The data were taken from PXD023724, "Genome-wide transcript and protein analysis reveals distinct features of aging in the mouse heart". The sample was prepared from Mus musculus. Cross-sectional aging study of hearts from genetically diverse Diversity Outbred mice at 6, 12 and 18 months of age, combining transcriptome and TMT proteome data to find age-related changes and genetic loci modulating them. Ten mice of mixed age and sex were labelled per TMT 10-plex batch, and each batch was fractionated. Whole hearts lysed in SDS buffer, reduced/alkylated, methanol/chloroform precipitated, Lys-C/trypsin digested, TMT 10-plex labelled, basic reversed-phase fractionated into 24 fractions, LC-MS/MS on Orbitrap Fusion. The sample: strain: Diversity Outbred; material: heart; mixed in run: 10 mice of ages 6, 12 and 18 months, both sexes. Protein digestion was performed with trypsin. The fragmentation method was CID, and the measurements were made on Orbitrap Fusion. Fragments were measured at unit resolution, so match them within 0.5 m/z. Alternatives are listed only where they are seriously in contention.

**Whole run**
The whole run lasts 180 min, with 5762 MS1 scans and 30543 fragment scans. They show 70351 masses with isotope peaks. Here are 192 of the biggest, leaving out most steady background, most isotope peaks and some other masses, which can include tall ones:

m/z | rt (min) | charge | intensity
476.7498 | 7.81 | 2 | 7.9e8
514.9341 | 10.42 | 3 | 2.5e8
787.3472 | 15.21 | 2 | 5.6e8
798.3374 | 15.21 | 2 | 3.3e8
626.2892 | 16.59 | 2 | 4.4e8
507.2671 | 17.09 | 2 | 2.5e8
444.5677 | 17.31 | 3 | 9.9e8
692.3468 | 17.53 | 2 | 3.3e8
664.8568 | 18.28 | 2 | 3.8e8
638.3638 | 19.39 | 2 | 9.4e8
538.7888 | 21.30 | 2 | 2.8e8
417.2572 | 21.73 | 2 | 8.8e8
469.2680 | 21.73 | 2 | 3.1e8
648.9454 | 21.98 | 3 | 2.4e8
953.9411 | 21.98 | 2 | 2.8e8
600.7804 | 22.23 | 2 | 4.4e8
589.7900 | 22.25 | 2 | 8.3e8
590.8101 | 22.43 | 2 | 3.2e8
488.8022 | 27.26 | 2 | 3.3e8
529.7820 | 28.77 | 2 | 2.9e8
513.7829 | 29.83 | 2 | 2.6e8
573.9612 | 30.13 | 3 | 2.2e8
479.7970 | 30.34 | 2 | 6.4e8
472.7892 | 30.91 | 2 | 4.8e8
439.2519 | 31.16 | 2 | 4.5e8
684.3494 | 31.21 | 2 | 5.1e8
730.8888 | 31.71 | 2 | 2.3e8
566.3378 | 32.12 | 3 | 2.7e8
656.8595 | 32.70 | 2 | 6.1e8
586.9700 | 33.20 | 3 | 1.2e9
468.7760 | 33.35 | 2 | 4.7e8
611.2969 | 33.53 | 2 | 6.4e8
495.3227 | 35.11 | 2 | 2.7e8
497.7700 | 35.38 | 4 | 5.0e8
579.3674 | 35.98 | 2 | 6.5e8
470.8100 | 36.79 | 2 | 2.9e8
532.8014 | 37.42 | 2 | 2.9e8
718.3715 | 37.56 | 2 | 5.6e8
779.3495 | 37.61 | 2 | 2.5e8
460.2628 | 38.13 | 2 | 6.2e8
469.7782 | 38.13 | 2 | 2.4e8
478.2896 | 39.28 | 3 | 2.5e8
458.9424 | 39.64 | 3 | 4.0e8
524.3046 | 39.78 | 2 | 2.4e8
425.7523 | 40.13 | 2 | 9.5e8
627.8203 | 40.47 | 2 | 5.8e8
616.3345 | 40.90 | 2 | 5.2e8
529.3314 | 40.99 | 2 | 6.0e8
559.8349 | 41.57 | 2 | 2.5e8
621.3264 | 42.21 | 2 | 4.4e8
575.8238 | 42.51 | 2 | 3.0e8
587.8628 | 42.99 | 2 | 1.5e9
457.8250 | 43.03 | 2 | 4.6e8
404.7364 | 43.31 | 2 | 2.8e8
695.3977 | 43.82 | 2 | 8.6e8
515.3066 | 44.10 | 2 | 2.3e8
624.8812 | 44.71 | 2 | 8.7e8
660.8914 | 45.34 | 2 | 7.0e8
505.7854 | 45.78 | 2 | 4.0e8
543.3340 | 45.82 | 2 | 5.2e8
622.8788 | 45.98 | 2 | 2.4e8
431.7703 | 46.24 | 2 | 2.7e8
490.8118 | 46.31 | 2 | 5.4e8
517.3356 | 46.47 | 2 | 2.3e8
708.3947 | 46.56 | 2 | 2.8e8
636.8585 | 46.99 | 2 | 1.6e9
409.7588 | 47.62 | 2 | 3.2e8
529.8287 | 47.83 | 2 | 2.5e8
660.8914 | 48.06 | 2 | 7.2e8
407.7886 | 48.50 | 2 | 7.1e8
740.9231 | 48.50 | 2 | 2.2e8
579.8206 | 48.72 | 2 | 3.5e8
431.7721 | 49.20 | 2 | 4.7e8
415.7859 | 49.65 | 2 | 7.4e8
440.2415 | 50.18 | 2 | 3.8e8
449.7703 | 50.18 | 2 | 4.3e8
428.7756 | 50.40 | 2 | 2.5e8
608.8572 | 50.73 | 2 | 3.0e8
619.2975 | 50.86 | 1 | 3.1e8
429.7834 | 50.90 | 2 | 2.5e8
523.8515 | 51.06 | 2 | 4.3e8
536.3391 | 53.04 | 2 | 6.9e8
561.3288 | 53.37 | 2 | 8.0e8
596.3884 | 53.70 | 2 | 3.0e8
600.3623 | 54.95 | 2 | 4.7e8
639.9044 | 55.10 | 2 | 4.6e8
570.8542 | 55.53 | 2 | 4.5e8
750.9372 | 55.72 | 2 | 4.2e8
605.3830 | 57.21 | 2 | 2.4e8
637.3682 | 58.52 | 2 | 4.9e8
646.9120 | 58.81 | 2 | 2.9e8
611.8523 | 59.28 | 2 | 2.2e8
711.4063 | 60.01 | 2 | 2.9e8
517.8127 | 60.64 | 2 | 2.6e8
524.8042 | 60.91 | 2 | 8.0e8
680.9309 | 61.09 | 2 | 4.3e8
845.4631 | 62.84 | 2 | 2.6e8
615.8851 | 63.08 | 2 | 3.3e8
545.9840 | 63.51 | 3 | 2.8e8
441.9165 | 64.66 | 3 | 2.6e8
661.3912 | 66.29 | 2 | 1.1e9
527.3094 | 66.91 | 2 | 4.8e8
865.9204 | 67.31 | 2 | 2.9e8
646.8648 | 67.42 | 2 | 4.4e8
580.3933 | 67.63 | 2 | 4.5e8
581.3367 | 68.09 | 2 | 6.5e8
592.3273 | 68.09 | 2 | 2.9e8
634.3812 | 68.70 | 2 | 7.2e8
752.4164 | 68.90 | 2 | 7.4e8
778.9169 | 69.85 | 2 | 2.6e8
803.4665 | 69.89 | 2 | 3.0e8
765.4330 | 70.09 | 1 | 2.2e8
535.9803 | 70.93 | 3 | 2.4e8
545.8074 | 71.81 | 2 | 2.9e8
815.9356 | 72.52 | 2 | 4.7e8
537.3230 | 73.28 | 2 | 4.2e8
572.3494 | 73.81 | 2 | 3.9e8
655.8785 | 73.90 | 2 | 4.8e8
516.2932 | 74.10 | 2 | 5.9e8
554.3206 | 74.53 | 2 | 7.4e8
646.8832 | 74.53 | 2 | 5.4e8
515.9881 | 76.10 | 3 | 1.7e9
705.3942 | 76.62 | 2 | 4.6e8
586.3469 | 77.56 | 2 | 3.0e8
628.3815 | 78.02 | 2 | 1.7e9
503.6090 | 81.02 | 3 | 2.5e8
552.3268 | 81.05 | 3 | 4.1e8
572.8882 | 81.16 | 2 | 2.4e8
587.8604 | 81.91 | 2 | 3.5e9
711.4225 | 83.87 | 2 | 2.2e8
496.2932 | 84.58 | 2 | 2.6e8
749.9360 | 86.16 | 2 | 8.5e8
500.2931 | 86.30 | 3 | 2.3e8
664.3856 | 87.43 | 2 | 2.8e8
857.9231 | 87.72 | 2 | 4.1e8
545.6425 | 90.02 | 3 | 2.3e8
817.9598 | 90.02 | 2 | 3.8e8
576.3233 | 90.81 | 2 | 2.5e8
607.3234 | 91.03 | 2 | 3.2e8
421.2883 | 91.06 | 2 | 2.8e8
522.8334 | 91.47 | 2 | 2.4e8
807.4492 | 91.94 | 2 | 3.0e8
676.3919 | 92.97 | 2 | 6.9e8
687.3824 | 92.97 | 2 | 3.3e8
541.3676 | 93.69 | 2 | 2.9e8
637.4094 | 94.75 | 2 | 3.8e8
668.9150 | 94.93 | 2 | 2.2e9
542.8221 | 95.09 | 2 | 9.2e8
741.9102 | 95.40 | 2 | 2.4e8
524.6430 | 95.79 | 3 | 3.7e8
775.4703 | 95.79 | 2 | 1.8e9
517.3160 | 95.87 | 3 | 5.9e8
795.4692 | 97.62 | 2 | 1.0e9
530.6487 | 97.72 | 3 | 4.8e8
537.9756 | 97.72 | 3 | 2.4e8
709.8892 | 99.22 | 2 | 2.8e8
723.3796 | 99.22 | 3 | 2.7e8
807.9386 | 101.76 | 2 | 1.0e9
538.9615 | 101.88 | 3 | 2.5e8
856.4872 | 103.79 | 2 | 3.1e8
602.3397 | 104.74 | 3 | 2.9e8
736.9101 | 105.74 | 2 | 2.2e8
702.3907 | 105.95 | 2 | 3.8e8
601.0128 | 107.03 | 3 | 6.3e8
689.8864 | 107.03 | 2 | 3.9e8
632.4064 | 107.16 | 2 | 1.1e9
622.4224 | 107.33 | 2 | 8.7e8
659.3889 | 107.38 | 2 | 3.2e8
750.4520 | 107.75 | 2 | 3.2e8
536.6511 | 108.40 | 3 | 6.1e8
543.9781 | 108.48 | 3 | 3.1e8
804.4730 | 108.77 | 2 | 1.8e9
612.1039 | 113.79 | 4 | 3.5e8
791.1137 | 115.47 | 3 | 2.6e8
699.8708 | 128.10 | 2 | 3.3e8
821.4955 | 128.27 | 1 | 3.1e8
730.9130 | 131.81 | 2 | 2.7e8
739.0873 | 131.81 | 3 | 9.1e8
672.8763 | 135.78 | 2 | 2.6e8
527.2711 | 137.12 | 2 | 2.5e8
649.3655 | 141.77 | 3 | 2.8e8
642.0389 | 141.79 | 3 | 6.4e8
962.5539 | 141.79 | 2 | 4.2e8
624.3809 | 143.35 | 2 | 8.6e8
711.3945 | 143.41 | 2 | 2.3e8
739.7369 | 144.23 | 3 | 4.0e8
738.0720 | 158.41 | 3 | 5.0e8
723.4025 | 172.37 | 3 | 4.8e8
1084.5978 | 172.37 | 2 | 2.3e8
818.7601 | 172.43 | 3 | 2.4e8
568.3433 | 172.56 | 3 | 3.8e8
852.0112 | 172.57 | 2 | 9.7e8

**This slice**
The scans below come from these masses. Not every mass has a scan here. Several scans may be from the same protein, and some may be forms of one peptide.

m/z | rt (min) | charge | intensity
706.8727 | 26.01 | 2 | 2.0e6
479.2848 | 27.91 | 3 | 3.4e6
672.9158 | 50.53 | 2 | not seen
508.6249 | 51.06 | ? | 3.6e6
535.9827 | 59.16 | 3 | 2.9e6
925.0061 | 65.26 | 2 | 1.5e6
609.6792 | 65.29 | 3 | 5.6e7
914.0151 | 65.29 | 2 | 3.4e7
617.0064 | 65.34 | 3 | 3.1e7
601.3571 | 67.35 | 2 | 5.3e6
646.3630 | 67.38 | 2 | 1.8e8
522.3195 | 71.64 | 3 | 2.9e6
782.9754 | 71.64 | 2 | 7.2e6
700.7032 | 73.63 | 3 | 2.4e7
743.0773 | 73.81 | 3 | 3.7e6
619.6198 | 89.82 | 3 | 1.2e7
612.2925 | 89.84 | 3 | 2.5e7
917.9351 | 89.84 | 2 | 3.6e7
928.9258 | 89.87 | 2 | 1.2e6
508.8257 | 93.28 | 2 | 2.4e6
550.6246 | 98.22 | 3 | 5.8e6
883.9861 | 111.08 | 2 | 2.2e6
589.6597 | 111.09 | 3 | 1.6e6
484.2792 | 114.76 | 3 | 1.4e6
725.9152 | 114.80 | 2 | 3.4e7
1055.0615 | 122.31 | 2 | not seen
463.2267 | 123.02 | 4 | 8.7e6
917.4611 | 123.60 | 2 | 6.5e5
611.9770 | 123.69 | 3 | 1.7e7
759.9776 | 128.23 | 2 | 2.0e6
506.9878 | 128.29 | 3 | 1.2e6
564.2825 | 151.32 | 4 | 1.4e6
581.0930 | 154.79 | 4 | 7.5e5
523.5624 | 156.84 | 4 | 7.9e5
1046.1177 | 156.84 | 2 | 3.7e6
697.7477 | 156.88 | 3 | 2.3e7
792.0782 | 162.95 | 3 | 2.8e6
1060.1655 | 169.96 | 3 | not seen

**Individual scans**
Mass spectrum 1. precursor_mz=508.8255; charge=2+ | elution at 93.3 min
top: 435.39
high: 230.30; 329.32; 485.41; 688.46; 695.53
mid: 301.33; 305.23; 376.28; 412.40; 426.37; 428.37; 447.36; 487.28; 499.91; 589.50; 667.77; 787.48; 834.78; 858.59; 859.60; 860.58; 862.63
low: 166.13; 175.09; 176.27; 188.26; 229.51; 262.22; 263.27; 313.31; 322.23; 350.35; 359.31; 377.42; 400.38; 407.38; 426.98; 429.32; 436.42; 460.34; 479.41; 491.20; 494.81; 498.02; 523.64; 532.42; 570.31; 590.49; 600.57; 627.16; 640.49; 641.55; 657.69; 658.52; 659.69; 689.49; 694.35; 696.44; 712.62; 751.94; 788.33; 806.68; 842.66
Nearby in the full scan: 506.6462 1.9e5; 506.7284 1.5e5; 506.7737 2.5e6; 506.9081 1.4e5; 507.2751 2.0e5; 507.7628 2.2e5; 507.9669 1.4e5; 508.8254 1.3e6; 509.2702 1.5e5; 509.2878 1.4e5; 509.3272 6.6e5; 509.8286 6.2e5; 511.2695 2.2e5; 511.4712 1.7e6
Best hit: (+229.16)-VVGPIRF, probability 99%
Ions assigned:
m/z 166.13: y1 +F
m/z 322.23: y2 +R
m/z 435.39: y3 +I
m/z 589.50: y5 +GP
m/z 688.46: y6 +V
m/z 329.32: b1 +(+229.16)-V
m/z 428.37: b2 +V
m/z 485.41: b3 +G
m/z 695.53: b5 +PI
m/z 426.37: b6++ +R
m/z 305.23: y2-NH3
m/z 301.33: a1
m/z 400.38: a2
m/z 499.91: precursor-H2O++
m/z 429.32: b2 13C
m/z 436.42: y3 13C
m/z 590.49: y5 13C
m/z 689.49: y6 13C
m/z 696.44: b5 13C

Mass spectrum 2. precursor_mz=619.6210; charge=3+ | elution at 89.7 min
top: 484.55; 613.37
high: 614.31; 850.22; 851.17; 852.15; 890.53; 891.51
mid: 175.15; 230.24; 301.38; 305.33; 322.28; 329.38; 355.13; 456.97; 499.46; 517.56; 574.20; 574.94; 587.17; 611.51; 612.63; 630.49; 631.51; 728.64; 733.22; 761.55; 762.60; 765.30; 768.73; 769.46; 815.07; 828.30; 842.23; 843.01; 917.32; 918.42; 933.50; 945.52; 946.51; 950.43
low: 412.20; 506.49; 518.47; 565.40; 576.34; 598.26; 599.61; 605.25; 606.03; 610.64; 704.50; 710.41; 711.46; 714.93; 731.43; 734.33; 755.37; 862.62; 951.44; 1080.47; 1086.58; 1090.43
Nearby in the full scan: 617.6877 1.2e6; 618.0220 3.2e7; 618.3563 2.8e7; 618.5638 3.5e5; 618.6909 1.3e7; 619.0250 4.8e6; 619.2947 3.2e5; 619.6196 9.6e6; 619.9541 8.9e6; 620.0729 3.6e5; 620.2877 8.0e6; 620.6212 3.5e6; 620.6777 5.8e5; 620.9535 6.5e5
Best hit: (+229.16)-VTSLMEGC(+57.02)DYQFR with a sodium ion in place of a proton (+21.982 Da) (unlocalised), probability 90%
Ions assigned:
m/z 175.15: y1 +R
m/z 322.28: y2 +F
m/z 613.37: y4 +YQ
m/z 484.55: y7++ +GC(+57.02)D(+21.98)
m/z 765.30: y12++
m/z 329.38: b1 +(+229.16)-V
m/z 630.49: b4 +TSL
m/z 761.55: b5 +M
m/z 890.53: b6 +E
m/z 704.50: b10++
m/z 768.73: b11++ +Q
m/z 842.23: b12++ +F
m/z 950.43: y7-NH3
m/z 499.46: b3-H2O
m/z 301.38: a1
m/z 762.60: b5 13C
m/z 891.51: b6 13C
m/z 951.44: y7-NH3 13C

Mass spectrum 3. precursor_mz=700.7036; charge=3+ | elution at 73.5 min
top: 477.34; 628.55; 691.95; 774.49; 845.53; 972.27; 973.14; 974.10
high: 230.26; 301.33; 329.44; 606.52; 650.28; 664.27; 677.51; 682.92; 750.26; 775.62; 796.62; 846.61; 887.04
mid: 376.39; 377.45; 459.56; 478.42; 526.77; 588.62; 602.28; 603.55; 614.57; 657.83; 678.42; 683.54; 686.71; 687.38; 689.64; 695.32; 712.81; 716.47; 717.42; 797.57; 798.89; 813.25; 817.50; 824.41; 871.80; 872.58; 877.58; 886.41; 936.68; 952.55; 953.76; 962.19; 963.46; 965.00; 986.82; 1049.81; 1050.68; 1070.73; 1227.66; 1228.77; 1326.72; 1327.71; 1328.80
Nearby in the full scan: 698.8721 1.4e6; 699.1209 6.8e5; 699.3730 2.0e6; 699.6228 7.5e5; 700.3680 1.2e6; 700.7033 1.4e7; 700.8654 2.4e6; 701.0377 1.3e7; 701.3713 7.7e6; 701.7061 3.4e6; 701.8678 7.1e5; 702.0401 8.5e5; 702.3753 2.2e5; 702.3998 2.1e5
Best hit: unassigned

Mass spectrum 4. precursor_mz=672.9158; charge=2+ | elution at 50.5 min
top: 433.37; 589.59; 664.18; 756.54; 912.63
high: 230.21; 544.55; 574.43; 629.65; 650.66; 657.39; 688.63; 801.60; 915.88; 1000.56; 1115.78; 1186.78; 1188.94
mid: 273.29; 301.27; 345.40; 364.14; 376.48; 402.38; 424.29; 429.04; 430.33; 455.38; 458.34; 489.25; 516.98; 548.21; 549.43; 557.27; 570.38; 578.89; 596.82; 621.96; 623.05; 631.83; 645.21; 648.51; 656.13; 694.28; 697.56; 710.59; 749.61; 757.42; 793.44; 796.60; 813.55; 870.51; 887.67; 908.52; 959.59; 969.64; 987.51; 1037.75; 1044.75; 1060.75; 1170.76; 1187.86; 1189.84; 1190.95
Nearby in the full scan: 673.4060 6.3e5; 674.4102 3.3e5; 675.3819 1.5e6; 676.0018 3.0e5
Best hit: (+229.16)-AENIVGVGK(+229.16), probability 99%
Ions assigned:
m/z 376.48: y1 +K(+229.16)
m/z 433.37: y2 +G
m/z 589.59: y4 +GV
m/z 688.63: y5 +V
m/z 801.60: y6 +I
m/z 458.34: y7++ +N
m/z 1044.75: y8 +E
m/z 301.27: b1 +(+229.16)-A
m/z 430.33: b2 +E
m/z 544.55: b3 +N
m/z 657.39: b4 +I
m/z 756.54: b5 +V
m/z 813.55: b6 +G
m/z 912.63: b7 +V
m/z 969.64: b8 +G
m/z 796.60: b6-NH3
m/z 273.29: a1
m/z 402.38: a2
m/z 664.18: precursor-H2O++
m/z 757.42: b5 13C

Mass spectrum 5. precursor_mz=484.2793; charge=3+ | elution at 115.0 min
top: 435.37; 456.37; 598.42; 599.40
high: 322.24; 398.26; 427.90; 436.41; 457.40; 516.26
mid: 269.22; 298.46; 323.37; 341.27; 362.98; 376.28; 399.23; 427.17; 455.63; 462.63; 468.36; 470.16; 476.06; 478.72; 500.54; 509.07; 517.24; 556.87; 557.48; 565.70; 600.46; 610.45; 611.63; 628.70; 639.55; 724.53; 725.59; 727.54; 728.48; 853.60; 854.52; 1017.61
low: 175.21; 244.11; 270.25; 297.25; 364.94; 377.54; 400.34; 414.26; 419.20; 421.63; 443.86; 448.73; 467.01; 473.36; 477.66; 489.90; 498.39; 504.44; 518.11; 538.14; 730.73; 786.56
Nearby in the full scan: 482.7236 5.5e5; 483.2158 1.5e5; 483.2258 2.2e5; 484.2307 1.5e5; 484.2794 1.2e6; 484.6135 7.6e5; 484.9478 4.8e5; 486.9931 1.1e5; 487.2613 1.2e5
Best hit: (+229.16)-LLPGNEYIFR, probability 99%
Ions assigned:
m/z 175.21: y1 +R
m/z 322.24: y2 +F
m/z 435.37: y3 +I
m/z 598.42: y4 +Y
m/z 727.54: y5 +E
m/z 498.39: y8++ +PGN
m/z 456.37: b2 +(+229.16)-LL
m/z 610.45: b4 +PG
m/z 724.53: b5 +N
m/z 362.98: b5++
m/z 853.60: b6 +E
m/z 427.17: b6++
m/z 509.07: b7++ +Y
m/z 565.70: b8++ +I
m/z 436.41: y3 13C
m/z 457.40: b2 13C
m/z 611.63: b4 13C
m/z 725.59: b5 13C

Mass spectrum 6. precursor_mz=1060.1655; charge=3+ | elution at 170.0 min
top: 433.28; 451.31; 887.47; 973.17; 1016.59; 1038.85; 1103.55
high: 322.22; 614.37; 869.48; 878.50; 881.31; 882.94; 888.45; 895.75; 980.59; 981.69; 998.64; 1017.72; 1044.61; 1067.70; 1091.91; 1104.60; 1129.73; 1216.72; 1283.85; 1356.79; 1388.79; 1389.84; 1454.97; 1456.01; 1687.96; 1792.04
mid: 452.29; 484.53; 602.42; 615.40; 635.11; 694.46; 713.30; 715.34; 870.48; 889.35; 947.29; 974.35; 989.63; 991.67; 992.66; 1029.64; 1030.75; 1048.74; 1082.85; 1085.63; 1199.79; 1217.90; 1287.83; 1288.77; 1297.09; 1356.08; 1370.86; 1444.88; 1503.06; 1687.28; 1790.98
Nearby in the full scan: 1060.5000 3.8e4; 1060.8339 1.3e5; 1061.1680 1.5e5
Best hit: (+229.16)-C(+57.02)NYTIVSDNFFTVTALSEGDTYEFR, probability 99%
Ions assigned:
m/z 322.22: y2 +FR
m/z 451.31: y3 +E
m/z 614.37: y4 +Y
m/z 715.34: y5 +T
m/z 887.47: y7 +GD
m/z 1016.59: y8 +E
m/z 1103.55: y9 +S
m/z 1216.72: y10 +L
m/z 1388.79: y12 +TA
m/z 980.59: b6
m/z 1067.70: b7 +S
m/z 1790.98: b13
m/z 895.75: b13++
m/z 1038.85: b16++ +TAL
m/z 1503.06: b24++
m/z 433.28: y3-H2O
m/z 869.48: y7-H2O
m/z 973.17: b15-H2O++
m/z 1029.64: b16-H2O++
m/z 452.29: y3 13C
m/z 615.40: y4 13C
m/z 888.45: y7 13C
m/z 981.69: b6 13C
m/z 1017.72: y8 13C
m/z 1104.60: y9 13C
m/z 1217.90: y10 13C
m/z 1389.84: y12 13C

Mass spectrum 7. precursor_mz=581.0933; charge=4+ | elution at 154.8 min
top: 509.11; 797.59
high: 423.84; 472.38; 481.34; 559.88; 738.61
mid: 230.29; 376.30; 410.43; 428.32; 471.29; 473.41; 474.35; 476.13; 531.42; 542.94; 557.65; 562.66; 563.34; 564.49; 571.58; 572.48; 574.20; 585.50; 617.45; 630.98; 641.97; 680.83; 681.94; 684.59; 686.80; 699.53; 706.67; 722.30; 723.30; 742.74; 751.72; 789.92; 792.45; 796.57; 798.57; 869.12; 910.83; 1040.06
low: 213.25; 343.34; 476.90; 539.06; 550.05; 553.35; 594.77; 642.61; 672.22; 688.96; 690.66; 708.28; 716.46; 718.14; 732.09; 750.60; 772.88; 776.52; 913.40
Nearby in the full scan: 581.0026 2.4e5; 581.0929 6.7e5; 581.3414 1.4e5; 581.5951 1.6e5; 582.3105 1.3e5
Best hit: (+229.16)-LEIPDLELADDLK(+229.16)K(+229.16), carrying a sodium ion in place of a proton (+21.982 Da) at an undetermined site, probability 90%
Ions assigned:
m/z 376.30: y1 +K(+229.16)
m/z 423.84: y3++ +LK(+229.16)
m/z 481.34: y4++ +D
m/z 641.97: y7++ +LAD(+21.98)
m/z 706.67: y8++ +E
m/z 509.11: y9+++ +L
m/z 869.12: y11++ +PD
m/z 343.34: b1 +(+229.16)-L
m/z 472.38: b2 +E
m/z 585.50: b3 +I
m/z 797.59: b5 +PD
m/z 680.83: b10++
m/z 738.61: b11++ +D
m/z 473.41: b2 13C
m/z 798.57: b5 13C

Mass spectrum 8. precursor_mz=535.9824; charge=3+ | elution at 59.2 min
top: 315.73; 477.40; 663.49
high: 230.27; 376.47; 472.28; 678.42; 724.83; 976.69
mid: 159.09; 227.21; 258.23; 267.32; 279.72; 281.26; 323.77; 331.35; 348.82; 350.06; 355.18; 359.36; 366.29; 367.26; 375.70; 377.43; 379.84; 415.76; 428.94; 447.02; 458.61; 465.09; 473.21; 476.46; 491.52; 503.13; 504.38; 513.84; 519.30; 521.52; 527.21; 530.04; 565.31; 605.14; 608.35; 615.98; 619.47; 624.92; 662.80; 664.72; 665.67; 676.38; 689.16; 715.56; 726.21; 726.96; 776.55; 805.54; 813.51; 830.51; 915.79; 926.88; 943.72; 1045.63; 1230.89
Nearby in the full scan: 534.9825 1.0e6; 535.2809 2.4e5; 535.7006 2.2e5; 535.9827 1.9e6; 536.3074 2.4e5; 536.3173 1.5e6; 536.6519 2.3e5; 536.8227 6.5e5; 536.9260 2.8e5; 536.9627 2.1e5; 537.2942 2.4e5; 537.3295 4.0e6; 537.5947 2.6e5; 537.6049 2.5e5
Best hit: (+229.16)-ERN(+0.98)SILWTK(+229.16), probability 98%
Ions assigned:
m/z 376.47: y1 +K(+229.16)
m/z 477.40: y2 +T
m/z 663.49: y3 +W
m/z 776.55: y4 +L
m/z 976.69: y6 +SI
m/z 258.23: b2++ +(+229.16)-ER
m/z 315.73: b3++ +N(+0.98)
m/z 830.51: b5 +SI
m/z 415.76: b5++
m/z 943.72: b6 +L
m/z 472.28: b6++
m/z 565.31: b7++ +W
m/z 379.84: y4-H2O++
m/z 813.51: b5-NH3
m/z 331.35: a1
m/z 530.04: precursor-H2O+++
m/z 159.09: immonium W
m/z 377.43: y1 13C

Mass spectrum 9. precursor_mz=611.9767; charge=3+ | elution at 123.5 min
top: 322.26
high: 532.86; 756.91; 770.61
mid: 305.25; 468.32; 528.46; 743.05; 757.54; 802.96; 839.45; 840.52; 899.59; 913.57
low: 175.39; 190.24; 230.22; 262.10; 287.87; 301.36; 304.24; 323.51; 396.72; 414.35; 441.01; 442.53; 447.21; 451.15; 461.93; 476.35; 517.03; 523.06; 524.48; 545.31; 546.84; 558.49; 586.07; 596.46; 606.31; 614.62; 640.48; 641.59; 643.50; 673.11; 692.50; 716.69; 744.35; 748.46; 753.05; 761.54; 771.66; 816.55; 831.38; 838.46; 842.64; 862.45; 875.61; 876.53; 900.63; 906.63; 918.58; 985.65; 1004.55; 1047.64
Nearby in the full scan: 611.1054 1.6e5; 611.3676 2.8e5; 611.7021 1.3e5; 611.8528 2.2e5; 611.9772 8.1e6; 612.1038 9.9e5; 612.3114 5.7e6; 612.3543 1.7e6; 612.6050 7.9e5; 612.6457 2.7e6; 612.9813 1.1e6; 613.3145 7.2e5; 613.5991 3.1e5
Best hit: (+229.16)-ALNLEEGIEYEFR plus a sodium ion in place of a proton (+21.982 Da), site not determined, probability 90%
Ions assigned:
m/z 175.39: y1 +R
m/z 322.26: y2 +F
m/z 468.32: y7++
m/z 532.86: y8++ +E
m/z 301.36: b1 +(+229.16)-A
m/z 414.35: b2 +L
m/z 528.46: b3 +N
m/z 641.59: b4 +L
m/z 770.61: b5 +E
m/z 899.59: b6 +E
m/z 692.50: b10++
m/z 756.91: b11++ +E
m/z 305.25: y2-NH3
m/z 771.66: b5 13C
m/z 900.63: b6 13C

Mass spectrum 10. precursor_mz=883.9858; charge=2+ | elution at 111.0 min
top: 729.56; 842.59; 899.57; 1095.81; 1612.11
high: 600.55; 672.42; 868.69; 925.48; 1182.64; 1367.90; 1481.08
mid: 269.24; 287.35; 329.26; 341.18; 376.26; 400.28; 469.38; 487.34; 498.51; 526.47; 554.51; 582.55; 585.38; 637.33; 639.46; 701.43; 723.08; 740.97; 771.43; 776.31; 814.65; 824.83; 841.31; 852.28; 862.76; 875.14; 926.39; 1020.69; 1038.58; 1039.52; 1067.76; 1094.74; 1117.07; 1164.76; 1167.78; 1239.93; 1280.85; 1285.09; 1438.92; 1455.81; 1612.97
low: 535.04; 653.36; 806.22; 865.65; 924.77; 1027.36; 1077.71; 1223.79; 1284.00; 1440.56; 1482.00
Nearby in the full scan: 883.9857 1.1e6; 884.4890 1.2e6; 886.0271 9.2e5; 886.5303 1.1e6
Best hit: (+229.16)-VASIEIGPVSGQIMH, probability 99%
Ions assigned:
m/z 287.35: y2 +MH
m/z 585.38: y5 +GQI
m/z 672.42: y6 +S
m/z 771.43: y7 +V
m/z 868.69: y8 +P
m/z 925.48: y9 +G
m/z 1038.58: y10 +I
m/z 1167.78: y11 +E
m/z 1280.85: y12 +I
m/z 1438.92: y14 +AS
m/z 329.26: b1 +(+229.16)-V
m/z 487.34: b3 +AS
m/z 600.55: b4 +I
m/z 729.56: b5 +E
m/z 842.59: b6 +I
m/z 899.57: b7 +G
m/z 1095.81: b9 +PV
m/z 1182.64: b10 +S
m/z 1239.93: b11 +G
m/z 1481.08: b13 +QI
m/z 1612.11: b14 +M
m/z 269.24: y2-H2O
m/z 1020.69: y10-H2O
m/z 469.38: b3-H2O
m/z 582.55: b4-H2O
m/z 1077.71: b9-H2O
m/z 1164.76: b10-H2O
m/z 701.43: a5
m/z 814.65: a6
m/z 1067.76: a9
m/z 400.28: y3 or b2
m/z 1367.90: y13 or b12
m/z 875.14: precursor-H2O++
m/z 926.39: y9 13C
m/z 1039.52: y10 13C
m/z 1482.00: b13 13C
m/z 1612.97: b14 13C

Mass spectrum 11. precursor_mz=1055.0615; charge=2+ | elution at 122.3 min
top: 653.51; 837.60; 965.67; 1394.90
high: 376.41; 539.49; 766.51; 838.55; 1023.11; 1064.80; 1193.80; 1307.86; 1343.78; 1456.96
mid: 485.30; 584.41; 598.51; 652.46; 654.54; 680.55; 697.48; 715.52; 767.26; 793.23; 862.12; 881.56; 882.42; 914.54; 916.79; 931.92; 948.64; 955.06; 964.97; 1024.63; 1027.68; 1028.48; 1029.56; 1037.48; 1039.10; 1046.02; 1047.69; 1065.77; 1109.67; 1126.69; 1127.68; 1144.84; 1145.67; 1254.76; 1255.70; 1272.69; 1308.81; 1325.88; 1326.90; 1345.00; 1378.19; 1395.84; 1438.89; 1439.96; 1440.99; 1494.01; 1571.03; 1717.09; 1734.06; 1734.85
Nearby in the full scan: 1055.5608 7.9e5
Best hit: LSWTQVSNEVQALNYK(+229.16), probability 99%
Ions assigned:
m/z 376.41: y1 +K(+229.16)
m/z 539.49: y2 +Y
m/z 653.51: y3 +N
m/z 766.51: y4 +L
m/z 837.60: y5 +A
m/z 965.67: y6 +Q
m/z 1064.80: y7 +V
m/z 1193.80: y8 +E
m/z 1307.86: y9 +N
m/z 1394.90: y10 +S
m/z 1494.01: y11 +V
m/z 862.12: y13++ +TQ
m/z 955.06: y14++ +W
m/z 715.52: b6
m/z 1144.84: b10
m/z 1272.69: b11 +Q
m/z 1343.78: b12 +A
m/z 1456.96: b13 +L
m/z 1571.03: b14 +N
m/z 1734.06: b15 +Y
m/z 948.64: y6-NH3
m/z 1047.69: y7-NH3
m/z 598.51: b5-H2O
m/z 697.48: b6-H2O
m/z 1027.68: b9-H2O
m/z 1126.69: b10-H2O
m/z 1127.68: b10-NH3
m/z 1254.76: b11-H2O
m/z 1325.88: b12-H2O
m/z 1438.89: b13-H2O
m/z 1046.02: precursor-H2O++
m/z 838.55: y5 13C
m/z 1065.77: y7 13C
m/z 1145.67: b10 13C
m/z 1308.81: y9 13C
m/z 1326.90: b12-H2O 13C
m/z 1395.84: y10 13C
m/z 1439.96: b13-H2O 13C

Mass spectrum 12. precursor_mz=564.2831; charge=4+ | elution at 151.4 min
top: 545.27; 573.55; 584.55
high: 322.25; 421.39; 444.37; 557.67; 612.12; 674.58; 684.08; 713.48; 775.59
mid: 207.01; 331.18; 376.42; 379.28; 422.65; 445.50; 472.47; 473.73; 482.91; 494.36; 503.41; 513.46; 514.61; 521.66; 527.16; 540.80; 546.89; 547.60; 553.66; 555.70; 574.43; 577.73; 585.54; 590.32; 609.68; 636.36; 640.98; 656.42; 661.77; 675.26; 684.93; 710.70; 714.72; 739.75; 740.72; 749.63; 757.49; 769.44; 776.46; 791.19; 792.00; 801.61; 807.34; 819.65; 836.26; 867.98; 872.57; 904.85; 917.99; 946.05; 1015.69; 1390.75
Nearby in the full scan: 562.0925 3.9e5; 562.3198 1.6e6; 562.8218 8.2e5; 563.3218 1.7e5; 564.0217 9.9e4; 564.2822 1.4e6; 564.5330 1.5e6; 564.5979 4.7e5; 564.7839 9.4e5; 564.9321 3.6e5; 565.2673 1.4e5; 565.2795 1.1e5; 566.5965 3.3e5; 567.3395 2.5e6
Best hit: (+229.16)-TLETTISGLTAGEEYVFR with a calcium ion in place of two protons (+37.947 Da); the site is not settled, probability 90%
Ions assigned:
m/z 322.25: y2 +FR
m/z 421.39: y3 +V
m/z 584.55: y4 +Y
m/z 713.48: y5 +E
m/z 555.70: y9++
m/z 612.12: y10++ +L
m/z 684.08: y12++ +SG
m/z 740.72: y13++ +I
m/z 791.19: y14++ +T
m/z 331.18: b1 +(+229.16)-T
m/z 444.37: b2 +L
m/z 674.58: b4 +ET
m/z 775.59: b5 +T
m/z 836.26: b14++
m/z 656.42: b4-H2O
m/z 757.49: b5-H2O
m/z 545.27: a3
m/z 573.55: b3 or b9++
m/z 445.50: b2 13C
m/z 585.54: y4 13C
m/z 776.46: b5 13C

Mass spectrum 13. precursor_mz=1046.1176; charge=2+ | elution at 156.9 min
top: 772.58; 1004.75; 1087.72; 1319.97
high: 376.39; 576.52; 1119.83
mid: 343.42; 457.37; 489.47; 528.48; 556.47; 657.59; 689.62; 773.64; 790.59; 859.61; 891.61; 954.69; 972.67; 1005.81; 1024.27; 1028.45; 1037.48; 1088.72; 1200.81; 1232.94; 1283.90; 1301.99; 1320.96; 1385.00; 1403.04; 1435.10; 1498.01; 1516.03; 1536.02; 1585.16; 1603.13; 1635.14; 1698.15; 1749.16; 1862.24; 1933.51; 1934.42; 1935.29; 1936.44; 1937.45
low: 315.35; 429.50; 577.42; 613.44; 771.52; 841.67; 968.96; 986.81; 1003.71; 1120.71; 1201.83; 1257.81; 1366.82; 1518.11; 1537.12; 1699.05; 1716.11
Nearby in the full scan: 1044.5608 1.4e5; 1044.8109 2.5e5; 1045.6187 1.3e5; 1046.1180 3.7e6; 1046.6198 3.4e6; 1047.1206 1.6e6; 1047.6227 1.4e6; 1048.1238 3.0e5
Best hit: (+229.16)-INVTDSLDLTTLSIK(+229.16), probability 99%
Ions assigned:
m/z 376.39: y1 +K(+229.16)
m/z 489.47: y2 +I
m/z 576.52: y3 +S
m/z 689.62: y4 +L
m/z 790.59: y5 +T
m/z 891.61: y6 +T
m/z 1004.75: y7 +L
m/z 1119.83: y8 +D
m/z 1232.94: y9 +L
m/z 1319.97: y10 +S
m/z 1435.10: y11 +D
m/z 1536.02: y12 +T
m/z 1635.14: y13 +V
m/z 1749.16: y14 +N
m/z 343.42: b1 +(+229.16)-I
m/z 457.37: b2 +N
m/z 556.47: b3 +V
m/z 657.59: b4 +T
m/z 772.58: b5 +D
m/z 859.61: b6 +S
m/z 972.67: b7 +L
m/z 1087.72: b8 +D
m/z 1200.81: b9 +L
m/z 1403.04: b11 +TT
m/z 1516.03: b12 +L
m/z 1603.13: b13 +S
m/z 1716.11: b14 +I
m/z 986.81: y7-H2O
m/z 1518.11: y12-H2O
m/z 841.67: b6-H2O
m/z 954.69: b7-H2O
m/z 1283.90: b10-H2O
m/z 1385.00: b11-H2O
m/z 1498.01: b12-H2O
m/z 1698.15: b14-H2O
m/z 315.35: a1
m/z 429.50: a2
m/z 528.48: a3
m/z 1301.99: b10 or y10-H2O
m/z 1037.48: precursor-H2O++
m/z 577.42: y3 13C
m/z 1005.81: y7 13C
m/z 1088.72: b8 13C
m/z 1120.71: y8 13C
m/z 1201.83: b9 13C
m/z 1320.96: y10 13C
m/z 1537.12: y12 13C

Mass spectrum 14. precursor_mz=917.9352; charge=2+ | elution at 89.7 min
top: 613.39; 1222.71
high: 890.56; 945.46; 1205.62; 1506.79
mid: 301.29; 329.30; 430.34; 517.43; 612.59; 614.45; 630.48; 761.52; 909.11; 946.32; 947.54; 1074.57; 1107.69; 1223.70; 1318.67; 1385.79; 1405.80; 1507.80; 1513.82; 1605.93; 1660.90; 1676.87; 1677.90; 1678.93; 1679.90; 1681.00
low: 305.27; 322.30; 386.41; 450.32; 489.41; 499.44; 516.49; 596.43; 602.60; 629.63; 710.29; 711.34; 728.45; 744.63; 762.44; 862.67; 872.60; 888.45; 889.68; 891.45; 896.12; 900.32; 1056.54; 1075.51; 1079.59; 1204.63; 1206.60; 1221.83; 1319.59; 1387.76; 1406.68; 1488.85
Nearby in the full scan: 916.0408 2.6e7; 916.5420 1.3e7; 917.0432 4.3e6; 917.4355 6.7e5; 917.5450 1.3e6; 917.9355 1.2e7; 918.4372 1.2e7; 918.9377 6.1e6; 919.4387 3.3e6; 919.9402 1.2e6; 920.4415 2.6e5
Relative to scan 2, the neutral mass is about 21.99 Da lighter. Shared peaks include that scan's b1, b4, b5, b6, y2 and y4.
Best hit: (+229.16)-VTSLMEGC(+57.02)DYQFR, probability 99%
Ions assigned:
m/z 322.30: y2 +FR
m/z 450.32: y3 +Q
m/z 613.39: y4 +Y
m/z 728.45: y5 +D
m/z 888.45: y6 +C(+57.02)
m/z 945.46: y7 +G
m/z 1074.57: y8 +E
m/z 1205.62: y9 +M
m/z 1318.67: y10 +L
m/z 1405.80: y11 +S
m/z 1506.79: y12 +T
m/z 329.30: b1 +(+229.16)-V
m/z 430.34: b2 +T
m/z 517.43: b3 +S
m/z 630.48: b4 +L
m/z 761.52: b5 +M
m/z 890.56: b6 +E
m/z 1107.69: b8 +GC(+57.02)
m/z 1222.71: b9 +D
m/z 1385.79: b10 +Y
m/z 1513.82: b11 +Q
m/z 1660.90: b12 +F
m/z 305.27: y2-NH3
m/z 596.43: y4-NH3
m/z 1056.54: y8-H2O
m/z 1387.76: y11-H2O
m/z 1488.85: y12-H2O
m/z 499.44: b3-H2O
m/z 612.59: b4-H2O
m/z 872.60: b6-H2O
m/z 1204.63: b9-H2O
m/z 301.29: a1
m/z 489.41: a3
m/z 602.60: a4
m/z 862.67: a6
m/z 1079.59: a8
m/z 909.11: precursor-H2O++
m/z 614.45: y4 13C
m/z 762.44: b5 13C
m/z 891.45: b6 13C
m/z 946.32: y7 13C
m/z 1075.51: y8 13C
m/z 1206.60: y9 13C
m/z 1223.70: b9 13C
m/z 1319.59: y10 13C
m/z 1406.68: y11 13C
m/z 1507.80: y12 13C

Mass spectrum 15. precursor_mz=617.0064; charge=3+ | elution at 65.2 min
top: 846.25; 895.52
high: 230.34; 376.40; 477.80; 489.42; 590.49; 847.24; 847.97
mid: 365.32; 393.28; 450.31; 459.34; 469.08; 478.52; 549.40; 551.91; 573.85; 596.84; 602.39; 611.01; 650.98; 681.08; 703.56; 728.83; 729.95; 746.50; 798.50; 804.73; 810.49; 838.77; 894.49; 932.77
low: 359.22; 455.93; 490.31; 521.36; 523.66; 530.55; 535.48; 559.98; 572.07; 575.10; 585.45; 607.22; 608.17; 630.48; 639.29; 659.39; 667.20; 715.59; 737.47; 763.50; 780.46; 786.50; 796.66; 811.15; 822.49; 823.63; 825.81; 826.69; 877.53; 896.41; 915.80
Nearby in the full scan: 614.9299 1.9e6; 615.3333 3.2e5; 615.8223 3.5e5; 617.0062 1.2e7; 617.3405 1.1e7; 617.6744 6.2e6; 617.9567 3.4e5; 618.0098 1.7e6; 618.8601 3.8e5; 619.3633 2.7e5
Best hit: (+229.16)-YGVSGSDQTLTIK(+229.16) and a sodium ion in place of a proton (+21.982 Da), position not fixed by the fragments, probability 90%
Ions assigned:
m/z 376.40: y1 +K(+229.16)
m/z 489.42: y2 +I
m/z 590.49: y3 +T
m/z 703.56: y4 +L
m/z 804.73: y5 +T
m/z 932.77: y6 +Q
m/z 535.48: y7++ +D(+21.98)
m/z 650.98: y10++ +SGS
m/z 393.28: b1 +(+229.16)-Y
m/z 450.31: b2 +G
m/z 549.40: b3 +V
m/z 780.46: b6 +SGS
m/z 459.34: b7++ +D(+21.98)
m/z 573.85: b9++ +QT
m/z 737.47: b12++ +LTI
m/z 365.32: a1
m/z 521.36: a3
m/z 728.83: y12++ or b12-H2O++
m/z 490.31: y2 13C

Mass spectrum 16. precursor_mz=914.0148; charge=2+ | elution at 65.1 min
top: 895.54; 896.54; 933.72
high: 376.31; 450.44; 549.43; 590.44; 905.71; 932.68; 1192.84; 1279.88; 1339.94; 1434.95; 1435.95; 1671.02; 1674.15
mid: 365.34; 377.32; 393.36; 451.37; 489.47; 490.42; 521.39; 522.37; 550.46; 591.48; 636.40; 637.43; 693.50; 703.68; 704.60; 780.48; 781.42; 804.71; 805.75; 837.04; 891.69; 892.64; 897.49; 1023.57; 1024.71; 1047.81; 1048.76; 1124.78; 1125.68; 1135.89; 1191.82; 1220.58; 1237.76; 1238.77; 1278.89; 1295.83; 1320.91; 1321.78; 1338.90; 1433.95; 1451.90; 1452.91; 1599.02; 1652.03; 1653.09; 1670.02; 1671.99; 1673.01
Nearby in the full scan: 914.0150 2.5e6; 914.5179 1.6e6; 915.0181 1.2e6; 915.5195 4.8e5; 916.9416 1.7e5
Against scan 15, this peptide measures about 21.98 Da lighter. Shared peaks include scan 15's b3, b6, y1, y2, y3, y4, y5 and y6.
Best hit: (+229.16)-YGVSGSDQTLTIK(+229.16), probability 99%
Ions assigned:
m/z 376.31: y1 +K(+229.16)
m/z 489.47: y2 +I
m/z 590.44: y3 +T
m/z 703.68: y4 +L
m/z 804.71: y5 +T
m/z 932.68: y6 +Q
m/z 1047.81: y7 +D
m/z 1191.82: y9 +GS
m/z 1278.89: y10 +S
m/z 1434.95: y12 +GV
m/z 393.36: b1 +(+229.16)-Y
m/z 450.44: b2 +G
m/z 549.43: b3 +V
m/z 636.40: b4 +S
m/z 693.50: b5 +G
m/z 780.48: b6 +S
m/z 895.54: b7 +D
m/z 1023.57: b8 +Q
m/z 1124.78: b9 +T
m/z 1237.76: b10 +L
m/z 1338.90: b11 +T
m/z 1451.90: b12 +I
m/z 1320.91: b11-H2O
m/z 1321.78: b11-NH3
m/z 1433.95: b12-H2O
m/z 365.34: a1
m/z 521.39: a3
m/z 377.32: y1 13C
m/z 451.37: b2 13C
m/z 550.46: b3 13C
m/z 591.48: y3 13C
m/z 637.43: b4 13C
m/z 704.60: y4 13C

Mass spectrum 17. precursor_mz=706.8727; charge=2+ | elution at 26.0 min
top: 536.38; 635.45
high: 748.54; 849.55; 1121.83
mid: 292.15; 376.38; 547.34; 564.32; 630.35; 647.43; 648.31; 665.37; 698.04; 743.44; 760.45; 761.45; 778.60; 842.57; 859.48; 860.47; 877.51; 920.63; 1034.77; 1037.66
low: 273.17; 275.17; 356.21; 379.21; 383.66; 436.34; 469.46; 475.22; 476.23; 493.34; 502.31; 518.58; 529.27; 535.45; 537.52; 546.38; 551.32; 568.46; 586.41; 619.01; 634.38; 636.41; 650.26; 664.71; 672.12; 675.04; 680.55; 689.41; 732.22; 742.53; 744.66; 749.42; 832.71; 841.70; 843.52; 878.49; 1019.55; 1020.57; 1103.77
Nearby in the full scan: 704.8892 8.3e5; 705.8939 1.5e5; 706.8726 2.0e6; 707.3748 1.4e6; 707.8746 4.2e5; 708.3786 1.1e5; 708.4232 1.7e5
Best hit: YQSNATLVC(+57.02)K(+229.16), probability 99%
Ions assigned:
m/z 376.38: y1 +K(+229.16)
m/z 536.38: y2 +C(+57.02)
m/z 635.45: y3 +V
m/z 748.54: y4 +L
m/z 849.55: y5 +T
m/z 920.63: y6 +A
m/z 1034.77: y7 +N
m/z 1121.83: y8 +S
m/z 292.15: b2 +YQ
m/z 493.34: b4 +SN
m/z 564.32: b5 +A
m/z 665.37: b6 +T
m/z 778.60: b7 +L
m/z 877.51: b8 +V
m/z 1037.66: b9 +C(+57.02)
m/z 1103.77: y8-H2O
m/z 275.17: b2-NH3
m/z 546.38: b5-H2O
m/z 547.34: b5-NH3
m/z 647.43: b6-H2O
m/z 648.31: b6-NH3
m/z 760.45: b7-H2O
m/z 859.48: b8-H2O
m/z 860.47: b8-NH3
m/z 1020.57: b9-NH3
m/z 698.04: precursor-H2O++
m/z 537.52: y2 13C
m/z 636.41: y3 13C
m/z 749.42: y4 13C
m/z 878.49: b8 13C

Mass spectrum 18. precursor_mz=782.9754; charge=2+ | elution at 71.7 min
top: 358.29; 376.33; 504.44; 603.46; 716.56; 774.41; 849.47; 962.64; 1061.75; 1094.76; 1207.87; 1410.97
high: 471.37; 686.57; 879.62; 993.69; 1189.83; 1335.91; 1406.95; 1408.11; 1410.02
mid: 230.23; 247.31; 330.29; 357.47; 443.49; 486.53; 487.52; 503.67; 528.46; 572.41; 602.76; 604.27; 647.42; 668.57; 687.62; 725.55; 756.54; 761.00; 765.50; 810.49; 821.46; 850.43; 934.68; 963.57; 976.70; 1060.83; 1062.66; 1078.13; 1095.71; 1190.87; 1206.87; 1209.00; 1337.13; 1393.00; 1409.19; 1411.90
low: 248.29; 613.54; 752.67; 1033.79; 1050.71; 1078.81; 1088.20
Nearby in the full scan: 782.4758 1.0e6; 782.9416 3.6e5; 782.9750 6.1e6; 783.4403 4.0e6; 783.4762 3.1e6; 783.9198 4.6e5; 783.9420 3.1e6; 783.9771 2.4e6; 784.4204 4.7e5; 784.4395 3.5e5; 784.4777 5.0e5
Best hit: (+229.16)-QITNYIVQK(+229.16), probability 99%
Ions assigned:
m/z 376.33: y1 +K(+229.16)
m/z 504.44: y2 +Q
m/z 603.46: y3 +V
m/z 716.56: y4 +I
m/z 879.62: y5 +Y
m/z 993.69: y6 +N
m/z 1094.76: y7 +T
m/z 1207.87: y8 +I
m/z 358.29: b1 +(+229.16)-Q
m/z 471.37: b2 +I
m/z 572.41: b3 +T
m/z 686.57: b4 +N
m/z 849.47: b5 +Y
m/z 962.64: b6 +I
m/z 1061.75: b7 +V
m/z 1189.83: b8 +Q
m/z 486.53: y2-H2O
m/z 976.70: y6-NH3
m/z 668.57: b4-H2O
m/z 330.29: a1
m/z 443.49: a2
m/z 821.46: a5
m/z 934.68: a6
m/z 1033.79: a7
m/z 774.41: precursor-H2O++
m/z 604.27: y3 13C
m/z 687.62: b4 13C
m/z 850.43: b5 13C
m/z 963.57: b6 13C
m/z 1062.66: b7 13C
m/z 1095.71: y7 13C
m/z 1190.87: b8 13C
m/z 1209.00: y8 13C

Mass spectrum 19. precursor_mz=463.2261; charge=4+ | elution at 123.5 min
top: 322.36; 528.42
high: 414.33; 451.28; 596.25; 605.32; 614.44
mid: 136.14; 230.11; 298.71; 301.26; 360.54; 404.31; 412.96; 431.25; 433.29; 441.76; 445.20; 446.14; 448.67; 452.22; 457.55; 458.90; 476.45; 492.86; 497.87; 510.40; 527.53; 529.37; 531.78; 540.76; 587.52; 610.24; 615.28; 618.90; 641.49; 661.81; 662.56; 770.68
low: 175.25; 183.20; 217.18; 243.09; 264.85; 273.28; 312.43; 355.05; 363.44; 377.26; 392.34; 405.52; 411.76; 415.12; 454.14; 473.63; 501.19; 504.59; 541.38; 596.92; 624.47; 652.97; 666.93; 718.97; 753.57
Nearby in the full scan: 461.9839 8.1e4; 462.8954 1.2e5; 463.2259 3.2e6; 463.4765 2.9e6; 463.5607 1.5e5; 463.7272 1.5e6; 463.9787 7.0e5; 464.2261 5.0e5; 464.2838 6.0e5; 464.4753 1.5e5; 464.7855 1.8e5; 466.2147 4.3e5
Relative to scan 9, this peptide measures about 15.97 Da heavier. The peaks in common include scan 9's b1, b2, b3, b4, y1 and y2. Shifted by that mass, divided by the ion's charge: scan 9's y8++ to 540.76.
Best hit: (+229.16)-ALNLEEGIEYEFR plus a calcium ion in place of two protons (+37.947 Da), site not determined, probability 90%
Ions assigned:
m/z 175.25: y1 +R
m/z 322.36: y2 +F
m/z 451.28: y3 +E
m/z 614.44: y4 +Y
m/z 457.55: y7++ +GIE
m/z 540.76: y8++ +E(+37.95)
m/z 605.32: y9++ +E
m/z 661.81: y10++ +L
m/z 718.97: y11++ +N
m/z 301.26: b1 +(+229.16)-A
m/z 414.33: b2 +L
m/z 528.42: b3 +N
m/z 641.49: b4 +L
m/z 497.87: b7++ +EE(+37.95)G
m/z 618.90: b9++ +IE
m/z 433.29: y3-H2O
m/z 531.78: y8-H2O++
m/z 510.40: b3-H2O
m/z 624.47: b4-NH3
m/z 273.28: a1
m/z 596.25: y9-H2O++ or y4-H2O
m/z 136.14: immonium Y
m/z 452.22: y3 13C
m/z 529.37: b3 13C
m/z 615.28: y4 13C

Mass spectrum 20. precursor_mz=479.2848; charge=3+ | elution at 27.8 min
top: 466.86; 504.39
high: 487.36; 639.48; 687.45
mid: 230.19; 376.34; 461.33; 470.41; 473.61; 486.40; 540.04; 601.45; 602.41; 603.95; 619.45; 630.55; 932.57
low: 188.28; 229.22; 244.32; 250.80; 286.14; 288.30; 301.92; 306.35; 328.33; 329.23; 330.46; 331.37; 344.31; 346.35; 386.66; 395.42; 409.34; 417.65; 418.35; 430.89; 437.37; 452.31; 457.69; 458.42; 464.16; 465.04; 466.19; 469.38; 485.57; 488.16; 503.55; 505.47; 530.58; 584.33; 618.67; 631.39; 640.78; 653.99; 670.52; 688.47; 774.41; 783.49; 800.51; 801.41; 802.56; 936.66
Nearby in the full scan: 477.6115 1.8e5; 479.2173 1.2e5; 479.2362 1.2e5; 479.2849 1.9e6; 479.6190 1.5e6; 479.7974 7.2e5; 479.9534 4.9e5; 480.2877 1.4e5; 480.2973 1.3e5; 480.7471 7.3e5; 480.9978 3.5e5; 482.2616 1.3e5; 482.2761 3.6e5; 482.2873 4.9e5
Best hit: (+229.16)-NRFGIDQK(+229.16), probability 99%
Ions assigned:
m/z 376.34: y1 +K(+229.16)
m/z 504.39: y2 +Q
m/z 619.45: y3 +D
m/z 395.42: y5++ +GI
m/z 936.66: y6 +F
m/z 344.31: b1 +(+229.16)-N
m/z 409.34: b5++
m/z 932.57: b6 +D
m/z 466.86: b6++
m/z 486.40: y2-H2O
m/z 487.36: y2-NH3
m/z 601.45: y3-H2O
m/z 630.55: b3-NH3
m/z 687.45: b4-NH3
m/z 505.47: y2 13C
m/z 631.39: b3-NH3 13C
m/z 688.47: b4-NH3 13C

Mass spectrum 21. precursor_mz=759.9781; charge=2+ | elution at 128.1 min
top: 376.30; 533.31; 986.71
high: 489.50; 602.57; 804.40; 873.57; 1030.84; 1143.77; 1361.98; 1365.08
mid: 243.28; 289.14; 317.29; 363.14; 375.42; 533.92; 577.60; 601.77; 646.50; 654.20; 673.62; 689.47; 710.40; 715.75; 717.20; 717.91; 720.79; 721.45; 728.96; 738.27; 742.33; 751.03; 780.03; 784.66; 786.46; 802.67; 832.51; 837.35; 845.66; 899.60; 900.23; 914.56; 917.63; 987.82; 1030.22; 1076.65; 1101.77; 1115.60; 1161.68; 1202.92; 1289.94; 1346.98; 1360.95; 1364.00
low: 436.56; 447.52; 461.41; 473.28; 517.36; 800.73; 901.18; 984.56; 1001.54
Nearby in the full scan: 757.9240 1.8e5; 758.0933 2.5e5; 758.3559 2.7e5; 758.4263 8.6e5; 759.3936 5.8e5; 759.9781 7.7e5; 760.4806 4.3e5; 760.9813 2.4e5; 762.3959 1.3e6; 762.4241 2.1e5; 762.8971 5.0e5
Best hit: (+229.16)-STDLASILIK(+229.16), probability 99%
Ions assigned:
m/z 376.30: y1 +K(+229.16)
m/z 489.50: y2 +I
m/z 602.57: y3 +L
m/z 715.75: y4 +I
m/z 802.67: y5 +S
m/z 873.57: y6 +A
m/z 986.71: y7 +L
m/z 1101.77: y8 +D
m/z 1202.92: y9 +T
m/z 317.29: b1 +(+229.16)-S
m/z 533.31: b3 +TD
m/z 646.50: b4 +L
m/z 804.40: b6 +AS
m/z 917.63: b7 +I
m/z 1030.84: b8 +L
m/z 1143.77: b9 +I
m/z 784.66: y5-H2O
m/z 786.46: b6-H2O
m/z 899.60: b7-H2O
m/z 289.14: a1
m/z 689.47: a5
m/z 751.03: precursor-H2O++
m/z 987.82: y7 13C

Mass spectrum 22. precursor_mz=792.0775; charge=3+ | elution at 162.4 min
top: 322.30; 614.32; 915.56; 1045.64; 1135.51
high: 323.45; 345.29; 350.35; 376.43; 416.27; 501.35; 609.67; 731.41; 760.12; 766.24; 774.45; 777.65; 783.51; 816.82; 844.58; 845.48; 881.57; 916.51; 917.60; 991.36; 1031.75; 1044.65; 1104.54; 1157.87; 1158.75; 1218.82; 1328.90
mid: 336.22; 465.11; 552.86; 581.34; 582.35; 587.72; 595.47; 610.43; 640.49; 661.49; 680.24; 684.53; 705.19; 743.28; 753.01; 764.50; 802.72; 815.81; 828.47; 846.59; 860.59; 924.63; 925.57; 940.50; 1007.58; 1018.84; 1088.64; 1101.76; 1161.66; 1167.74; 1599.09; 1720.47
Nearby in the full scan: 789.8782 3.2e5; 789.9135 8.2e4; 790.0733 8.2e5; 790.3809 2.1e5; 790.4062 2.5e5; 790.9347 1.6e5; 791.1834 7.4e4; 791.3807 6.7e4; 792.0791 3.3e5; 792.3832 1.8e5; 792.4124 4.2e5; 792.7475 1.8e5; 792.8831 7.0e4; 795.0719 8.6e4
Best hit: (+229.16)-DRQFTIGGLLEATEYEFR, probability 99%
Ions assigned:
m/z 322.30: y2 +FR
m/z 614.32: y4 +YE
m/z 743.28: y5 +E
m/z 844.58: y6 +T
m/z 915.56: y7 +A
m/z 1044.65: y8 +E
m/z 1157.87: y9 +L
m/z 1599.09: y14
m/z 345.29: b1 +(+229.16)-D
m/z 501.35: b2 +R
m/z 1104.54: b8
m/z 552.86: b8++
m/z 609.67: b9++ +L
m/z 766.24: b12++ +LEA
m/z 816.82: b13++ +T
m/z 860.59: b5-NH3
m/z 916.51: y7 13C

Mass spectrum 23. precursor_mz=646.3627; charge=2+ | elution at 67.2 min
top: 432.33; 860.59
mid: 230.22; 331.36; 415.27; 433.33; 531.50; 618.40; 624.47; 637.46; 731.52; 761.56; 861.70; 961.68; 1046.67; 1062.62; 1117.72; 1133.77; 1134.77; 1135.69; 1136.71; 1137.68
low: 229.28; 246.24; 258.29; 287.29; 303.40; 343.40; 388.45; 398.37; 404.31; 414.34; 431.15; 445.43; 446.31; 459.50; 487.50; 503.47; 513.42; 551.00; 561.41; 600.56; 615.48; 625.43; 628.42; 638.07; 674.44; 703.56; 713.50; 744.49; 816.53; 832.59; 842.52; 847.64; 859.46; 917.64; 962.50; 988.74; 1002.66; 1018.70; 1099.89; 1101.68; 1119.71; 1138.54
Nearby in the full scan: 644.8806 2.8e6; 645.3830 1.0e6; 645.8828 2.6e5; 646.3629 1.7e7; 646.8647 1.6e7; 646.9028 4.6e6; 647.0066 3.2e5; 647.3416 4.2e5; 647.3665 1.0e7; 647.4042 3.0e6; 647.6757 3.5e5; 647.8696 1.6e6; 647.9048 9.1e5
Best hit: (+229.16)-TTVSLEWAR, probability 99%
Ions assigned:
m/z 246.24: y2 +AR
m/z 561.41: y4 +EW
m/z 674.44: y5 +L
m/z 761.56: y6 +S
m/z 860.59: y7 +V
m/z 961.68: y8 +T
m/z 331.36: b1 +(+229.16)-T
m/z 531.50: b3 +TV
m/z 618.40: b4 +S
m/z 731.52: b5 +L
m/z 1046.67: b7 +EW
m/z 1117.72: b8 +A
m/z 229.28: y2-NH3
m/z 415.27: y3-NH3
m/z 513.42: b3-H2O
m/z 600.56: b4-H2O
m/z 713.50: b5-H2O
m/z 303.40: a1
m/z 503.47: a3
m/z 703.56: a5
m/z 832.59: a6
m/z 1018.70: a7
m/z 432.33: y3 or b2
m/z 637.46: precursor-H2O++
m/z 861.70: y7 13C
m/z 962.50: y8 13C

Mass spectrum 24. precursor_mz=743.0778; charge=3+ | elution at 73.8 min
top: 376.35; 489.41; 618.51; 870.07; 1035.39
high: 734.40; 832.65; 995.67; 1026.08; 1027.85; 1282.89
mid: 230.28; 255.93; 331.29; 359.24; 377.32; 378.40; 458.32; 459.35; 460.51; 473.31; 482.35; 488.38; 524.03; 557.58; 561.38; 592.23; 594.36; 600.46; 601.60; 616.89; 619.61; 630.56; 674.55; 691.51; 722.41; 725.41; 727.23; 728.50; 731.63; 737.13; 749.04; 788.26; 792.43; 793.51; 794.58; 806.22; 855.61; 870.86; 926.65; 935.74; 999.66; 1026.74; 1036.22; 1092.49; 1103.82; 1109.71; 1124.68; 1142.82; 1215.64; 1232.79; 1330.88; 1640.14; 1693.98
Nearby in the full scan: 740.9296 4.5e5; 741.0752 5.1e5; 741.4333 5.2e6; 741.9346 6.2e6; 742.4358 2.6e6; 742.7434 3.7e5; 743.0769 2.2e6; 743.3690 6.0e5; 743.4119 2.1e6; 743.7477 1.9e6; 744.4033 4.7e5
Best hit: (+229.16)-ETTIRDTGEYTLELK(+229.16), probability 99%
Ions assigned:
m/z 376.35: y1 +K(+229.16)
m/z 489.41: y2 +L
m/z 618.51: y3 +E
m/z 731.63: y4 +L
m/z 832.65: y5 +T
m/z 995.67: y6 +Y
m/z 1124.68: y7 +E
m/z 1282.89: y9 +TG
m/z 359.24: b1 +(+229.16)-E
m/z 561.38: b3 +TT
m/z 674.55: b4 +I
m/z 473.31: b6++ +RD
m/z 524.03: b7++ +T
m/z 1103.82: b8 +G
m/z 1232.79: b9 +E
m/z 616.89: b9++
m/z 749.04: b11++ +YT
m/z 870.07: b13++ +LE
m/z 600.46: y3-H2O
m/z 331.29: a1
m/z 737.13: precursor-H2O+++
m/z 377.32: y1 13C
m/z 619.61: y3 13C

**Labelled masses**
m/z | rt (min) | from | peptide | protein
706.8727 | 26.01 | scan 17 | YQSNATLVC(+57.02)K(+229.16) | Ttn
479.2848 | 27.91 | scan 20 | (+229.16)-NRFGIDQK(+229.16) | Ttn
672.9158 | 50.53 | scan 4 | (+229.16)-AENIVGVGK(+229.16) | Ttn
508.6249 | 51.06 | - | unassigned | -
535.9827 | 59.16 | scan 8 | (+229.16)-ERN(+0.98)SILWTK(+229.16) | Ttn
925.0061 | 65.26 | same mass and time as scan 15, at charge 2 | (+229.16)-YGVSGSDQTLTIK(+229.16) + a sodium ion in place of a proton (+21.982 Da) (site open) | Ttn
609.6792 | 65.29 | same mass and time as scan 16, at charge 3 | (+229.16)-YGVSGSDQTLTIK(+229.16) | Ttn
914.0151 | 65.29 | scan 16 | (+229.16)-YGVSGSDQTLTIK(+229.16) | Ttn
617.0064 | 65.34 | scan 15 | (+229.16)-YGVSGSDQTLTIK(+229.16) with a sodium ion in place of a proton (+21.982 Da) (unlocalised) | Ttn
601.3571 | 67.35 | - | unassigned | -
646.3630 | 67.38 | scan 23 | (+229.16)-TTVSLEWAR | Ttn
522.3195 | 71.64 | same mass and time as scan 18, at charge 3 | (+229.16)-QITNYIVQK(+229.16) | Ttn
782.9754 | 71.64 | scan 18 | (+229.16)-QITNYIVQK(+229.16) | Ttn
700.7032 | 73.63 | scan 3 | unassigned | -
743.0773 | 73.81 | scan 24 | (+229.16)-ETTIRDTGEYTLELK(+229.16) | Ttn
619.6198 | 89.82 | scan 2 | (+229.16)-VTSLMEGC(+57.02)DYQFR with a sodium ion in place of a proton (+21.982 Da) (unlocalised) | Ttn
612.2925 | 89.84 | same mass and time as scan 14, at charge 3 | (+229.16)-VTSLMEGC(+57.02)DYQFR | Ttn
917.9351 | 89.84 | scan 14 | (+229.16)-VTSLMEGC(+57.02)DYQFR | Ttn
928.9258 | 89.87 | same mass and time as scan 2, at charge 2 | (+229.16)-VTSLMEGC(+57.02)DYQFR plus a sodium ion in place of a proton (+21.982 Da), site not determined | Ttn
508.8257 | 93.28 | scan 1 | (+229.16)-VVGPIRF | Ttn
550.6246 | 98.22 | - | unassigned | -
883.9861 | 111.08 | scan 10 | (+229.16)-VASIEIGPVSGQIMH | Ttn
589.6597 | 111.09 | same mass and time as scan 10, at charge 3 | (+229.16)-VASIEIGPVSGQIMH | Ttn
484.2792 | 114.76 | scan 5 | (+229.16)-LLPGNEYIFR | Ttn
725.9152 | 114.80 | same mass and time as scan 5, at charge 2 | (+229.16)-LLPGNEYIFR | Ttn
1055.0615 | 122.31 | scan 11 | LSWTQVSNEVQALNYK(+229.16) | Ttn
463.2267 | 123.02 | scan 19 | (+229.16)-ALNLEEGIEYEFR and a calcium ion in place of two protons (+37.947 Da), position not fixed by the fragments | Ttn
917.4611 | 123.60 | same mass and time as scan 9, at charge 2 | (+229.16)-ALNLEEGIEYEFR, carrying a sodium ion in place of a proton (+21.982 Da) at an undetermined site | Ttn
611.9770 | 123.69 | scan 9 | (+229.16)-ALNLEEGIEYEFR with a sodium ion in place of a proton (+21.982 Da) (unlocalised) | Ttn
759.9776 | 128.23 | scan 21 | (+229.16)-STDLASILIK(+229.16) | Ttn
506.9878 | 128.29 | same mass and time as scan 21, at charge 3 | (+229.16)-STDLASILIK(+229.16) | Ttn
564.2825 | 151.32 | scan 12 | (+229.16)-TLETTISGLTAGEEYVFR with a calcium ion in place of two protons (+37.947 Da); the site is not settled | Ttn
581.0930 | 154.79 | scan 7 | (+229.16)-LEIPDLELADDLK(+229.16)K(+229.16) plus a sodium ion in place of a proton (+21.982 Da), site not determined | Ttn
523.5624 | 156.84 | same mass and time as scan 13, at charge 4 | (+229.16)-INVTDSLDLTTLSIK(+229.16) | Ttn
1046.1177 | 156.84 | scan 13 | (+229.16)-INVTDSLDLTTLSIK(+229.16) | Ttn
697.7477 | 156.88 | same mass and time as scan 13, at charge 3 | (+229.16)-INVTDSLDLTTLSIK(+229.16) | Ttn
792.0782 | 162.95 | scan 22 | (+229.16)-DRQFTIGGLLEATEYEFR | Ttn
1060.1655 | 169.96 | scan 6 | (+229.16)-C(+57.02)NYTIVSDNFFTVTALSEGDTYEFR | Ttn

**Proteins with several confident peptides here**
- Scans 1, 2, 4, 5, 6, 7, 8, 9, 10, 11, 12, 13, 14, 15, 16, 17, 18, 19, 20, 21, 22, 23 and 24: 20 peptides of Titin (Ttn, A2ASS6). These scans cover residues 25065-25079, 25143-25151, 25252-25260, 25273-25285, 25288-25296, 26636-26651, 26655-26664, 27139-27156, 28713-28722, 29844-29850, 30057-30065, 30780-30804, 31091-31103, 31230-31243, 31589-31603, 32276-32293, 32730-32739, 32894-32901, 33351-33365 and 34874-34886 of its 35213 residues.